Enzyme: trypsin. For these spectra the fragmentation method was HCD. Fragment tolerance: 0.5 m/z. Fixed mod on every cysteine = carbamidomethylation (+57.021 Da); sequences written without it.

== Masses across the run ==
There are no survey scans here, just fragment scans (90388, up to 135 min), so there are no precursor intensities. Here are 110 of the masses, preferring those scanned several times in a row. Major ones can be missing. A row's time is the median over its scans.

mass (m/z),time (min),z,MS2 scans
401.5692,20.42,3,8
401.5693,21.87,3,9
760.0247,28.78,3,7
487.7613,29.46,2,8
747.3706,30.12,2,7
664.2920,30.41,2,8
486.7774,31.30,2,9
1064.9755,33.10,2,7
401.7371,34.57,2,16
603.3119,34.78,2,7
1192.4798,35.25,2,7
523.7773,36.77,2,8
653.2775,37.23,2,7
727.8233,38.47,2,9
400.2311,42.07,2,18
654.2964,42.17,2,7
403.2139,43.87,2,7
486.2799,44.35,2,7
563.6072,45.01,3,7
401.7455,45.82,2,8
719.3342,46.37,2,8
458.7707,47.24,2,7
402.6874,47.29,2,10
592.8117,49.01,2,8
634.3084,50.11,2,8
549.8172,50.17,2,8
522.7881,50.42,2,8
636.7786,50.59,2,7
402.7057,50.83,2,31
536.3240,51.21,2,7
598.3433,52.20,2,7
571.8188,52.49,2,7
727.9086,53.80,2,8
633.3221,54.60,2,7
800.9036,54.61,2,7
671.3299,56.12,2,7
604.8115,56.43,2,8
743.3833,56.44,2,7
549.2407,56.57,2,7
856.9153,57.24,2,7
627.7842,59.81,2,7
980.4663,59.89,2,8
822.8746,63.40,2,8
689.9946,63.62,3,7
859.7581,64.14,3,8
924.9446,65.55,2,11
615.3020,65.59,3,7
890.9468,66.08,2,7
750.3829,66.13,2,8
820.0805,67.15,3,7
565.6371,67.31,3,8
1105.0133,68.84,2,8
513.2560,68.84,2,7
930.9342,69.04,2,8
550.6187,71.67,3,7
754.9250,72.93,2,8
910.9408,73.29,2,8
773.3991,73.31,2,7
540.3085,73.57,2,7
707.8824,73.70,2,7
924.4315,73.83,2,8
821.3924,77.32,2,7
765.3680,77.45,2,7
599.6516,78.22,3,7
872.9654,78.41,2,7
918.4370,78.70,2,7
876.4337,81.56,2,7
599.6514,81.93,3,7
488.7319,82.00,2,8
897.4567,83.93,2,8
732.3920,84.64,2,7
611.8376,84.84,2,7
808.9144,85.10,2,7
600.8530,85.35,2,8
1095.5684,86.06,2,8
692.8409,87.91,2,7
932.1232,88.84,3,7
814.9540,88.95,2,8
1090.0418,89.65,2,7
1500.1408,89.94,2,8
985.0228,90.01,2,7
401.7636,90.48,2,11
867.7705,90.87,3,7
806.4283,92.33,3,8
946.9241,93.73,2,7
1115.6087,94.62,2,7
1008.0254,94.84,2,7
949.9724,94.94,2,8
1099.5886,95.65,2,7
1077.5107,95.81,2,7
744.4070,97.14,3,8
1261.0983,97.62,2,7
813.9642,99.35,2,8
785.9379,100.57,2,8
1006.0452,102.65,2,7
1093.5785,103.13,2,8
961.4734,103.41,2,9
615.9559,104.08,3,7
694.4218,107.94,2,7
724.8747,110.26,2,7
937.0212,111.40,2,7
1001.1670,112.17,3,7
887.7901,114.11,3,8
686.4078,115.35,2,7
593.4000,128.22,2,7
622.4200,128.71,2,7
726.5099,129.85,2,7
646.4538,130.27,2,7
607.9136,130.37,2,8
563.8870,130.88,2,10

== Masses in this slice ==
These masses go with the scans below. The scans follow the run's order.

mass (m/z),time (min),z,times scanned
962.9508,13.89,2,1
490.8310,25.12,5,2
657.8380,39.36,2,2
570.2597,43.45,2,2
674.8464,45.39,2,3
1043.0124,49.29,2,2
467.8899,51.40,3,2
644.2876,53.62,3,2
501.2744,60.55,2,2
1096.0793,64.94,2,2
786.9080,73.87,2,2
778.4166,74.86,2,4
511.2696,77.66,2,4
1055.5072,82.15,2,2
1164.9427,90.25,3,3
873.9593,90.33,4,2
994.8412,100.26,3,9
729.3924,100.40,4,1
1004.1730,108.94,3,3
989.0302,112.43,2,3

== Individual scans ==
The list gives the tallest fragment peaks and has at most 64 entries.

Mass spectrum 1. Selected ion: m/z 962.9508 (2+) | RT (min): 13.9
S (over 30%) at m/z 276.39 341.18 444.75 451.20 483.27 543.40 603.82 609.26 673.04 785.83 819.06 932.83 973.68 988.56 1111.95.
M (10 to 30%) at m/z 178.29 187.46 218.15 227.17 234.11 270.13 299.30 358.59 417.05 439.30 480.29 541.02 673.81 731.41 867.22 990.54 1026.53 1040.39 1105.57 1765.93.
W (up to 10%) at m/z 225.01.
Peptide call: no confident match

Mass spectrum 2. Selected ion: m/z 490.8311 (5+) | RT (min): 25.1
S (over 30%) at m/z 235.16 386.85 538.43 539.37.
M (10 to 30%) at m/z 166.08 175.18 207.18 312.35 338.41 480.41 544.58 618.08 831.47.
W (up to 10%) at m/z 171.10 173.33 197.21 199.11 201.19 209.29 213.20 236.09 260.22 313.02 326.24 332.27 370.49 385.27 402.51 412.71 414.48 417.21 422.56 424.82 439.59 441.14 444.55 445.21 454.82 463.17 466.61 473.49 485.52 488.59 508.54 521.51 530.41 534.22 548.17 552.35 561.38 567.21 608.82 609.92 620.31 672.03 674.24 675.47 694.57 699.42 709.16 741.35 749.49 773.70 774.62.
Peptide call: LSHEQVHQQM(ox)LSEDPHPEHR (99%)
Fragment assignments: 538.43 -> y4 | 386.85 -> y6++ | 539.37 -> y4 iso1 | 312.35 -> y2 | 544.58 -> b9++ | 338.41 -> b3 or y5++ | 175.18 -> y1 | 480.41 -> b8++ | 831.47 -> b7 | 618.08 -> b10++ | 552.35 -> y9++ | 608.82 -> y10++ or b10-H2O++ | 201.19 -> b2 | 694.57 -> b6 | 675.47 -> y5

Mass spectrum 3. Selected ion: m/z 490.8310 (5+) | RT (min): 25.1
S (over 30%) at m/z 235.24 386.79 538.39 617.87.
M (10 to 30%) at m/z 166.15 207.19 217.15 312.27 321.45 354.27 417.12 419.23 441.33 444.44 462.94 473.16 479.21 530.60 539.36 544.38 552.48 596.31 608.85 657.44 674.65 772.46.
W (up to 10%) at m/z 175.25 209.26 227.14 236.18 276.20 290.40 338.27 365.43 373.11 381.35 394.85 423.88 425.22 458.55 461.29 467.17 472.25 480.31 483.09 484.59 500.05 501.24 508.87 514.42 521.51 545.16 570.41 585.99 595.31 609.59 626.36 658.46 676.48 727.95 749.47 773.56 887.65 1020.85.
The same precursor as scan 2 and at about the same time. The peaks in common include scan 2's b9++, b10++, y1, y2, y4, y6++ and y9++.
Peptide call: LSHEQVHQQM(ox)LSEDPHPEHR (99%)
Fragment assignments: 538.39 -> y4 | 386.79 -> y6++ | 617.87 -> b10++ | 539.36 -> y4 iso1 | 544.38 -> b9++ | 312.27 -> y2 | 657.44 -> y5-H2O | 479.21 -> b12+++ | 441.33 -> y3 | 552.48 -> y9++ | 772.46 -> y6 | 608.85 -> y10++ or b10-H2O++ | 674.65 -> b11++ | 658.46 -> y5-H2O iso1 | 175.25 -> y1 | 595.31 -> b5 | 508.87 -> y8++ | 467.17 -> b4 | 338.27 -> b3 | 773.56 -> y6 iso1 | 676.48 -> b6-H2O | 887.65 -> y7

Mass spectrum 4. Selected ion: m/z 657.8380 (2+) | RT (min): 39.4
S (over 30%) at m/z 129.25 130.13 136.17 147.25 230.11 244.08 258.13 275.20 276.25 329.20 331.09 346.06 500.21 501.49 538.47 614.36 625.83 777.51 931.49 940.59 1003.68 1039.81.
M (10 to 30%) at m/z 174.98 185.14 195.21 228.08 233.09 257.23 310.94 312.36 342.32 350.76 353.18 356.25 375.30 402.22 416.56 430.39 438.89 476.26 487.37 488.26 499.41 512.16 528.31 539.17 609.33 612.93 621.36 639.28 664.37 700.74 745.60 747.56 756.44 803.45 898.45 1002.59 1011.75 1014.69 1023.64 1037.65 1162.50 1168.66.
Peptide call: RDQTYLYVEK (99%)
Fragment assignments: 136.17 -> imm Y | 940.59 -> b7 | 501.49 -> b4 | 129.25 -> a1 | 147.25 -> y1 | 276.25 -> y2 | 777.51 -> b6 | 538.47 -> y4 | 664.37 -> b5 | 1168.66 -> b9 | 375.30 -> y3

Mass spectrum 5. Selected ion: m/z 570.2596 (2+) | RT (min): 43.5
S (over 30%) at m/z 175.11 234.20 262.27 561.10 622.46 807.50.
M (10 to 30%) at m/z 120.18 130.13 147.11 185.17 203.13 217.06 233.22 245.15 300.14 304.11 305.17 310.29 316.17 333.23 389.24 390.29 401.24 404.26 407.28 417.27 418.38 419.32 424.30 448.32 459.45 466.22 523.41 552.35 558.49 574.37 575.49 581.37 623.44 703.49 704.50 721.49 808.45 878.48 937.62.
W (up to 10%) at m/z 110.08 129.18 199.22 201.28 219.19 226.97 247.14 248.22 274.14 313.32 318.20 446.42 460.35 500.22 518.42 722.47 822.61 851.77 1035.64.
Peptide call: NFAPEDYQR (95%)
Fragment assignments: 807.50 -> y6 | 175.11 -> y1 | 262.27 -> b2 | 234.20 -> a2 | 561.10 -> p-H2O++ | 878.48 -> y7 | 333.23 -> b3 | 808.45 -> y6 iso1 | 581.37 -> y4 | 466.22 -> y3 | 245.15 -> b2-NH3 | 404.26 -> y6++ | 120.18 -> imm F | 316.17 -> b3-NH3 | 448.32 -> y3-H2O

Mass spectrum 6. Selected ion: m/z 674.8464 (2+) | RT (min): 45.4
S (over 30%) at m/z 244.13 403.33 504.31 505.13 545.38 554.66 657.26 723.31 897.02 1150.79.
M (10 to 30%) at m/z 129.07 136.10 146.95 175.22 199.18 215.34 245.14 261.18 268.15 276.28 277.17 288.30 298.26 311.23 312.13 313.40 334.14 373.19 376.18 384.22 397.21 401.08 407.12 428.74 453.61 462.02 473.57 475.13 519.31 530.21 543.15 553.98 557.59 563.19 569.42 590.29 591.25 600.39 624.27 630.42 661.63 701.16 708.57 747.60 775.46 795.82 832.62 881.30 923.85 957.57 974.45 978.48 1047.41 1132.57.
Peptide call: VVLNQSYGPDTR (99%)
Fragment assignments: 545.38 -> y5 | 1150.79 -> y10 | 554.66 -> b5 | 199.18 -> b2 | 373.19 -> y3-H2O | 312.13 -> b3 | 276.28 -> y2 | 136.10 -> imm Y | 519.31 -> y9++ | 708.57 -> y6 | 175.22 -> y1

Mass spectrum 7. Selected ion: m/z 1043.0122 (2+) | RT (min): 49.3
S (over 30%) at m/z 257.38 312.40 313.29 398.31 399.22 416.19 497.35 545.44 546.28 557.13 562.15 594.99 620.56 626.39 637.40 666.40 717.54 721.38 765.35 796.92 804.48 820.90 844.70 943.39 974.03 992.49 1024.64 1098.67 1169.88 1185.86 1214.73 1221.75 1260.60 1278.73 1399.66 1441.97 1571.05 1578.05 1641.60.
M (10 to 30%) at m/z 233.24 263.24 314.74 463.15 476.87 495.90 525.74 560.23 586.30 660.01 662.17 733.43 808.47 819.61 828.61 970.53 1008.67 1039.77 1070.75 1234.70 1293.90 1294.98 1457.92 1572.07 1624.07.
Peptide call: VSGTVAEYGGATQM(ox)TAPTVTK (90%)
Fragment assignments: 545.44 -> y5 | 1278.73 -> y13 | 1571.05 -> y15 | 1221.75 -> y12 | 717.54 -> y7 | 626.39 -> b7-H2O | 546.28 -> y5 iso1 | 1441.97 -> y14 | 992.49 -> b11 or y9 | 497.35 -> b6-H2O | 721.38 -> y14++ | 1572.07 -> y15 iso1

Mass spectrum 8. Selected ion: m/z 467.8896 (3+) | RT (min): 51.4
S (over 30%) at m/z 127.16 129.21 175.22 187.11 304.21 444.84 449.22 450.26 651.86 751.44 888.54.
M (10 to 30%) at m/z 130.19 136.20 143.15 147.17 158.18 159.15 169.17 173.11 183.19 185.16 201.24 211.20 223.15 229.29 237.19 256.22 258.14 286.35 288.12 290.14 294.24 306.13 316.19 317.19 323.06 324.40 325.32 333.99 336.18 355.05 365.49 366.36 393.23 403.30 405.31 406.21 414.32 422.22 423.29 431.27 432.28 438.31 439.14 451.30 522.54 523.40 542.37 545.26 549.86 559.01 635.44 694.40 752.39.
Peptide call: VWEVHGGGFEER (98%)
Fragment assignments: 751.44 -> y7 | 444.84 -> y8++ | 888.54 -> y8 | 651.86 -> y11++ | 175.22 -> y1 | 304.21 -> y2 | 559.01 -> y10++ | 159.15 -> imm W | 694.40 -> y6 | 355.05 -> b6++ | 549.86 -> b10++ or y10-H2O++ | 752.39 -> y7 iso1 | 158.18 -> y1-NH3

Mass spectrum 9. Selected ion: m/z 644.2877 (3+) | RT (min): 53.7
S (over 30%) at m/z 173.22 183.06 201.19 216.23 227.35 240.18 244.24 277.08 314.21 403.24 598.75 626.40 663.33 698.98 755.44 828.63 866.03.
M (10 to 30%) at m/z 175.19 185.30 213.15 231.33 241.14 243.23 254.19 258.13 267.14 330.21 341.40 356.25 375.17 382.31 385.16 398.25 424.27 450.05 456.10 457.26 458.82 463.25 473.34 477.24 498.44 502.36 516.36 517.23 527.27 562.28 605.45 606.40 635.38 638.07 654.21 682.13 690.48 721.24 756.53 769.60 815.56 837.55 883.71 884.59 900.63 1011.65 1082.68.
Peptide call: VTEFEDAM(ox)RDDFNTPK (99%)
Fragment assignments: 244.24 -> y2 | 663.33 -> y11++ or b11++ | 173.22 -> a2 or y3++ | 866.03 -> y14++ | 201.19 -> b2 | 183.06 -> b2-H2O | 477.24 -> b4 | 330.21 -> b3 | 721.24 -> b6 or y6

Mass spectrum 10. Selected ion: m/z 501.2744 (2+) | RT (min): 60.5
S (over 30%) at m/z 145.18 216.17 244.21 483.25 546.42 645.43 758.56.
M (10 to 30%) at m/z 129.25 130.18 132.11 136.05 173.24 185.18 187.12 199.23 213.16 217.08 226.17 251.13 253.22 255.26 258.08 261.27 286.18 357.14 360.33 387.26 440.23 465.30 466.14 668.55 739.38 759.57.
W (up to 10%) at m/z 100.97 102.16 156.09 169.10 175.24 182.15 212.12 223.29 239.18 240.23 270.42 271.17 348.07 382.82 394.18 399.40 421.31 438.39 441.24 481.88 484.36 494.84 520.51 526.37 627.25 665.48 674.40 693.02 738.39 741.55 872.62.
Peptide call: GWLVGEVNK (99%)
Fragment assignments: 244.21 -> b2 | 645.43 -> y6 | 758.56 -> y7 | 216.17 -> a2 | 546.42 -> y5 | 357.14 -> b3 | 129.25 -> y1-H2O | 261.27 -> y2 | 759.57 -> y7 iso1 | 360.33 -> y3 | 226.17 -> b2-H2O | 741.55 -> b7 or y7-NH3 | 438.39 -> b4-H2O

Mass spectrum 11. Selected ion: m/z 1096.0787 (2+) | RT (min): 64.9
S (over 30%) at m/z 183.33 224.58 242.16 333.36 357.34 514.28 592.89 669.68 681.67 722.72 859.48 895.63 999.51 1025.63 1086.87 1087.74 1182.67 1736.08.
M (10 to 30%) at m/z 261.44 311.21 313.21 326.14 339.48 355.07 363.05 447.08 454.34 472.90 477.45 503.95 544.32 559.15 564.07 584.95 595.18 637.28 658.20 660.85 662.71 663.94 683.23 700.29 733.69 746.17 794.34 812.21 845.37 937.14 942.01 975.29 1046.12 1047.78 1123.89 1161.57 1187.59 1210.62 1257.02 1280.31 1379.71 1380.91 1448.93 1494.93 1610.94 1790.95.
Peptide call: VPEQYQQEHVQGAINIPLK (90%)
Fragment assignments: 357.34 -> y3 | 1086.87 -> p-H2O++ | 242.16 -> y2-H2O | 454.34 -> b4 | 845.37 -> a7 | 477.45 -> y9++ | 326.14 -> b3 | 1494.93 -> b13 | 1210.62 -> a10

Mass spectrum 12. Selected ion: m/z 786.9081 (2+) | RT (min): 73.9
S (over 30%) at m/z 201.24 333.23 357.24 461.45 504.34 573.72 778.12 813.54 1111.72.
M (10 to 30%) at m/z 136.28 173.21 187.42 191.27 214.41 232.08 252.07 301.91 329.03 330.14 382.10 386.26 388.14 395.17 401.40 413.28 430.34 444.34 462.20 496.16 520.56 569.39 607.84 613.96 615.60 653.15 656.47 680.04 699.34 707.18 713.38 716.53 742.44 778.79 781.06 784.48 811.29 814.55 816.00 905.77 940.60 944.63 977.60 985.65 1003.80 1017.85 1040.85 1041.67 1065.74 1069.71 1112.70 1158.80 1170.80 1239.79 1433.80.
Peptide call: M(ox)ANQ(deam)ANIPVITLDR (40%); else M(ox)ANQAN(deam)IPVITLDR (30%); else M(ox)AN(deam)QANIPVITLDR (20%); else M(ox)ANQANIPVITLDR at M+1 (5%)
Fragment assignments (first sequence): 813.54 -> y7 | 778.12 -> p-H2O++ | 1111.72 -> y10 | 504.34 -> y4 | 333.23 -> b3 | 201.24 -> b2-H2O | 462.20 -> b4 | 814.55 -> y7 iso1 | 386.26 -> y3-NH3 | 191.27 -> a2 | 1112.70 -> y10 iso1 | 713.38 -> y13++ | 1069.71 -> b10 | 716.53 -> y6 | 742.44 -> b7-H2O

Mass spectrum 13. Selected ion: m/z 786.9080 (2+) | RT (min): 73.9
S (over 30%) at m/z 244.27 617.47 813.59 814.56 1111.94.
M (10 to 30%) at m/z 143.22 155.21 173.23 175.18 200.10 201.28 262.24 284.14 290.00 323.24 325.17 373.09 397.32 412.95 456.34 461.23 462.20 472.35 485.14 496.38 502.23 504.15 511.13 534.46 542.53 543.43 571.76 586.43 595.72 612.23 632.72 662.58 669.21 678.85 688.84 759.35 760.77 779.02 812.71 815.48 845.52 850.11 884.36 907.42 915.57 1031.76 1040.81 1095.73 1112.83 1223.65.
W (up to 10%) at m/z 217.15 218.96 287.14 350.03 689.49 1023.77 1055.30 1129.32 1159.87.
Peptide call: M(ox)AN(deam)QANIPVITLDR (40%); else M(ox)ANQ(deam)ANIPVITLDR (30%); else M(ox)ANQAN(deam)IPVITLDR (20%)
Same sequence; the site is what is uncertain.
Fragment assignments (first sequence): 813.59 -> y7 | 617.47 -> y5 | 814.56 -> y7 iso1 | 1111.94 -> y10 | 201.28 -> b2-H2O | 504.15 -> y4 | 1112.83 -> y10 iso1 | 462.20 -> b4 | 175.18 -> y1 | 1040.81 -> y9 | 218.96 -> b2

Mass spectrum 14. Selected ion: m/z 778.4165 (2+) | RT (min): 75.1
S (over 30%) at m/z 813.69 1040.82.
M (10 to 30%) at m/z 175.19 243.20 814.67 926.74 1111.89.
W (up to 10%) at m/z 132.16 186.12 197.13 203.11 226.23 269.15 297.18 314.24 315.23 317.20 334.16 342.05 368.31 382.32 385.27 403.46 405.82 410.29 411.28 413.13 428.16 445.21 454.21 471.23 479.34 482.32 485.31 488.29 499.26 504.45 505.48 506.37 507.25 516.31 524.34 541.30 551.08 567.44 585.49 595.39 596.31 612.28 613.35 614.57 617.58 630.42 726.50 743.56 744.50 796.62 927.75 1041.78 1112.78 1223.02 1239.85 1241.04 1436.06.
Peptide call: MANQANIPVITLDR (99%)
Fragment assignments: 813.69 -> y7 | 1040.82 -> y9 | 1111.89 -> y10 | 814.67 -> y7 iso1 | 175.19 -> y1 or a2 | 926.74 -> y8 | 743.56 -> b7 | 504.45 -> y4 | 516.31 -> b5 | 617.58 -> y5 | 726.50 -> b7-NH3 | 1112.78 -> y10 iso1 | 317.20 -> b3 | 1041.78 -> y9 iso1 | 445.21 -> b4 | 1239.85 -> y11 | 428.16 -> b4-NH3 | 613.35 -> b6-NH3 | 927.75 -> y8 iso1 | 203.11 -> b2 | 796.62 -> y7-NH3 | 385.27 -> y3-H2O | 744.50 -> b7 iso1 | 630.42 -> b6 | 403.46 -> y3 | 612.28 -> b6-H2O | 1241.04 -> y11 iso1 | 505.48 -> y4 iso1

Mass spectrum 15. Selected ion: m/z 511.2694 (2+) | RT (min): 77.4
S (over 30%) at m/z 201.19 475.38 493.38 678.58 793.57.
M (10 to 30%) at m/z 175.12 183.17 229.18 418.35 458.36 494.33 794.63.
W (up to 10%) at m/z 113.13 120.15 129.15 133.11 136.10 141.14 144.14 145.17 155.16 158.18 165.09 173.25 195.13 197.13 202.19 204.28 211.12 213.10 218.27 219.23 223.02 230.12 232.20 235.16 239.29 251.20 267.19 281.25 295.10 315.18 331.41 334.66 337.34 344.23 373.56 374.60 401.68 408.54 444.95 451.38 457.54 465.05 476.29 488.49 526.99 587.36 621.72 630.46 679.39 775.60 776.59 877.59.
Peptide call: DLDGYGLLR (99%)
Fragment assignments: 201.19 -> a2 | 793.57 -> y7 | 678.58 -> y6 | 458.36 -> y4 | 229.18 -> b2 | 175.12 -> y1 | 794.63 -> y7 iso1 | 136.10 -> imm Y | 679.39 -> y6 iso1 | 211.12 -> b2-H2O | 158.18 -> y1-NH3 | 344.23 -> b3

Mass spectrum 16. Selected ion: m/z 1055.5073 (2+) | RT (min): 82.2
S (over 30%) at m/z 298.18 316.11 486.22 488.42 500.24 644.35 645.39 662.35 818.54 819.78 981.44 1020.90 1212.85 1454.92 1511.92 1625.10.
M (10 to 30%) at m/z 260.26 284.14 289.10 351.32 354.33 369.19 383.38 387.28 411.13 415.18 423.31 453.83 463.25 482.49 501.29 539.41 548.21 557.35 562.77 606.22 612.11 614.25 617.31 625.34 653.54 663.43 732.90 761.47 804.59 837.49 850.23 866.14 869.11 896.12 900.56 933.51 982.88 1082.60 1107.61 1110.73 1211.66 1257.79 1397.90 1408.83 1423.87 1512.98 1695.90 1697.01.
Peptide call: VSEVALGGWETYGVNQDASK (99%)
Fragment assignments: 1511.92 -> y14 | 818.54 -> y8 | 316.11 -> b3 | 662.35 -> y6 | 298.18 -> b3-H2O | 981.44 -> y9 | 1454.92 -> y13 | 1625.10 -> y15 | 644.35 -> y6-H2O | 486.22 -> b5 | 663.43 -> y6 iso1 | 761.47 -> y7 | 1082.60 -> y10 | 1211.66 -> y11 | 1512.98 -> y14 iso1 | 1397.90 -> y12 | 1695.90 -> y16 | 548.21 -> y5 | 415.18 -> b4 | 387.28 -> a4 | 1697.01 -> y16 iso1

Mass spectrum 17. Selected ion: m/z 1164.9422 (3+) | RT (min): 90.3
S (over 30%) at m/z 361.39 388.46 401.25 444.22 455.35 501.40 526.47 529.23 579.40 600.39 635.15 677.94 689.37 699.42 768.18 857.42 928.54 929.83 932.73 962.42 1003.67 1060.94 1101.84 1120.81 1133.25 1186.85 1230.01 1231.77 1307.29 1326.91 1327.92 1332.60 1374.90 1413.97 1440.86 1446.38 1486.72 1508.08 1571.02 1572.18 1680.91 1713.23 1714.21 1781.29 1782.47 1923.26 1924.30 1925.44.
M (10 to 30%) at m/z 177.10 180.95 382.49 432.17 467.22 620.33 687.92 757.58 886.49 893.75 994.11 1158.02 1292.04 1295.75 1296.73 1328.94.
Peptide call: VFNAAGQM(ox)THLSTPVPLPTTSPTSLNLTVQPTR (90%)
Fragment assignments: 1713.23 -> y16 | 1326.91 -> y12 | 928.54 -> y8 | 1714.21 -> y16 iso1 | 1186.85 -> b11 | 1923.26 -> y18 | 857.42 -> y16++ | 1924.30 -> y18 iso1 | 1571.02 -> b15 | 1327.92 -> y12 iso1 | 501.40 -> y4 | 962.42 -> y18++ | 600.39 -> y5 | 1413.97 -> y13 | 1230.01 -> y11 | 361.39 -> b3 | 1374.90 -> b13 | 432.17 -> b4 | 687.92 -> b13++

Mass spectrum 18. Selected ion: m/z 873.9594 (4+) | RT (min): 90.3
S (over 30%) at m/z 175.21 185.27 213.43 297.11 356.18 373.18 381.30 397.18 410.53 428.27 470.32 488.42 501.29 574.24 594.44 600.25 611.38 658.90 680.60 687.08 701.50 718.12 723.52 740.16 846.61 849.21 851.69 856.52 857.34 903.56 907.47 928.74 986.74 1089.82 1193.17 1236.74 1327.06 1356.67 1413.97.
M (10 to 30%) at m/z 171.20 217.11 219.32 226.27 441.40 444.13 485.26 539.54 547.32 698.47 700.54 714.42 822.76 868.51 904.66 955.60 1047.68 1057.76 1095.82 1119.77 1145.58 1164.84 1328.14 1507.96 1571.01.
Same neutral mass as scan 17, at another charge and at about the same time. Recurring here: that scan's b15, y4, y5, y8, y12, y13 and y16++.
Peptide call: VFNAAGQM(ox)THLSTPVPLPTTSPTSLNLTVQPTR (90%)
Fragment assignments: 857.34 -> y16++ | 175.21 -> y1 | 501.29 -> y4 | 928.74 -> y8 | 701.50 -> y6 | 373.18 -> y3 | 1327.06 -> y12 | 1413.97 -> y13 | 600.25 -> y5 | 1356.67 -> b13-H2O | 219.32 -> a2 | 485.26 -> b5-H2O | 1328.14 -> y12 iso1 | 1145.58 -> y22-H2O++ or y22-NH3++ | 1571.01 -> b15

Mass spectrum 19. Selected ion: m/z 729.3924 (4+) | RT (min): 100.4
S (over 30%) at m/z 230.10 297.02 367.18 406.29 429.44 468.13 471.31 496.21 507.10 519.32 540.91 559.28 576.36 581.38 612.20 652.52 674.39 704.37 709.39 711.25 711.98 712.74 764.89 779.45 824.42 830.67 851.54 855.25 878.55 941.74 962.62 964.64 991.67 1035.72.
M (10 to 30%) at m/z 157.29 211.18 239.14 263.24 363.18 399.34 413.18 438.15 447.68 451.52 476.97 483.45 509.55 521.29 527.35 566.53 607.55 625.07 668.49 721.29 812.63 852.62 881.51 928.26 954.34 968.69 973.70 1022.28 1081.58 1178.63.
Peptide call: no reliable match

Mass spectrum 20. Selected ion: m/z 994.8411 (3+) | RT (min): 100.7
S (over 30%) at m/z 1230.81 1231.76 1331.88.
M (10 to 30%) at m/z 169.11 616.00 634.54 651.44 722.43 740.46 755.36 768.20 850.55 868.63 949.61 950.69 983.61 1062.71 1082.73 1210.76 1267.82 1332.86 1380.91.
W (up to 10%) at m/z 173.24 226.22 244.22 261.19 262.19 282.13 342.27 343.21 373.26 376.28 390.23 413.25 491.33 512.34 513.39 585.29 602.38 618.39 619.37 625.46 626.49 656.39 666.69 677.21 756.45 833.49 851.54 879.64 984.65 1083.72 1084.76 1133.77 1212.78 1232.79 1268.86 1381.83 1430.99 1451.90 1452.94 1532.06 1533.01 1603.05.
Peptide call: DKPEDAVLDVQGIATVTPAIVQACTQDK (99%)
Fragment assignments: 1230.81 -> y11 | 1231.76 -> y11 iso1 | 1331.88 -> y12 | 1332.86 -> y12 iso1 | 949.61 -> y8 | 1267.82 -> b12 | 634.54 -> b12++ | 722.43 -> y6 | 983.61 -> b9 | 850.55 -> y7 | 616.00 -> y11++ | 1082.73 -> b10 | 768.20 -> b15-H2O++ | 1210.76 -> b11 | 1380.91 -> b13 | 1062.71 -> y9 | 868.63 -> b8 | 651.44 -> y5 | 950.69 -> y8 iso1 | 1603.05 -> y15 | 666.69 -> y12++ | 585.29 -> b5 | 833.49 -> y7-NH3 | 262.19 -> y2 | 1133.77 -> y10 | 984.65 -> b9 iso1 | 1268.86 -> b12 iso1 | 656.39 -> b6 | 491.33 -> y4 | 226.22 -> b2-H2O | 1451.90 -> b14 | 1430.99 -> y13 | 390.23 -> y3 | 1533.01 -> y14 iso1 | 1083.72 -> b10 iso1 | 1532.06 -> y14 | 1452.94 -> b14 iso1 | 1212.78 -> y11-H2O | 1381.83 -> b13 iso1 | 373.26 -> y3-NH3

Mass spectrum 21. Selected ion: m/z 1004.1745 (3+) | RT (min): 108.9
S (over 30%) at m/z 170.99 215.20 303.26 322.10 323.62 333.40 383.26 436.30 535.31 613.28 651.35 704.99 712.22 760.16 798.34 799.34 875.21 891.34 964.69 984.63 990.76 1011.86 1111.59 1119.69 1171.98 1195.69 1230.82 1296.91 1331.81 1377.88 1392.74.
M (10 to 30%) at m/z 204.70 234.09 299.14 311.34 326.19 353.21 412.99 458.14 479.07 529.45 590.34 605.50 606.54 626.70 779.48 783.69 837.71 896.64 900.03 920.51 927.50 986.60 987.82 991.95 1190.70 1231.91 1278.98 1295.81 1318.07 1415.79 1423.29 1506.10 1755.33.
Peptide call: (fo)-DKPEDAVLDVQGIATVTPAIVQACTQDK (25%)
Fragment assignments: 1230.82 -> y11 | 1331.81 -> y12 | 891.34 -> b17++ | 704.99 -> b13++ | 651.35 -> y5 | 613.28 -> b5 | 1295.81 -> b12 | 1190.70 -> y23-H2O++ | 783.69 -> b7 | 326.19 -> y5++ | 1231.91 -> y11 iso1 | 896.64 -> b8

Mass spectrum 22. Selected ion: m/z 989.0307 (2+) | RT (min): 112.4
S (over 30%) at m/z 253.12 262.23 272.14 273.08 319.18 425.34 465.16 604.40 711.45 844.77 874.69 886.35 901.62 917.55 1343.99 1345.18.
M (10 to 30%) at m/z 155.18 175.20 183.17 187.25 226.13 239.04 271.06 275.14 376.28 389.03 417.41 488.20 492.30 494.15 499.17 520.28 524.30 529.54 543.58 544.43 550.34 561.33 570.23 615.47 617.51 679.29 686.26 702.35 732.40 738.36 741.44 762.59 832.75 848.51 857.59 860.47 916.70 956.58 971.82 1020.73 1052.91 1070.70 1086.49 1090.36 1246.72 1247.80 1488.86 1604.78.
Peptide call: no reliable match

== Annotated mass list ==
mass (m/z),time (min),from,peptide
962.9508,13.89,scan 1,unlabelled
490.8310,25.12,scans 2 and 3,LSHEQVHQQM(ox)LSEDPHPEHR
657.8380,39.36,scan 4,RDQTYLYVEK
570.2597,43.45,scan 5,NFAPEDYQR
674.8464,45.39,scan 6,VVLNQSYGPDTR
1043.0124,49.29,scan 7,VSGTVAEYGGATQM(ox)TAPTVTK
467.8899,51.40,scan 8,VWEVHGGGFEER
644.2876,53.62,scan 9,VTEFEDAM(ox)RDDFNTPK
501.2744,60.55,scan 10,GWLVGEVNK
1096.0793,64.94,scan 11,VPEQYQQEHVQGAINIPLK
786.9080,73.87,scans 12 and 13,M(ox)AN(deam)QANIPVITLDR (site uncertain)
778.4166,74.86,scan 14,MANQANIPVITLDR
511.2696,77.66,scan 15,DLDGYGLLR
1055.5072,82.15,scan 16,VSEVALGGWETYGVNQDASK
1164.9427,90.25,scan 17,VFNAAGQM(ox)THLSTPVPLPTTSPTSLNLTVQPTR
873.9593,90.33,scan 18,VFNAAGQM(ox)THLSTPVPLPTTSPTSLNLTVQPTR
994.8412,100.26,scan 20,DKPEDAVLDVQGIATVTPAIVQACTQDK
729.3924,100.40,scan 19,unlabelled
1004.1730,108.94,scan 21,(fo)-DKPEDAVLDVQGIATVTPAIVQACTQDK (only a guess)
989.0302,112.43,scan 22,unlabelled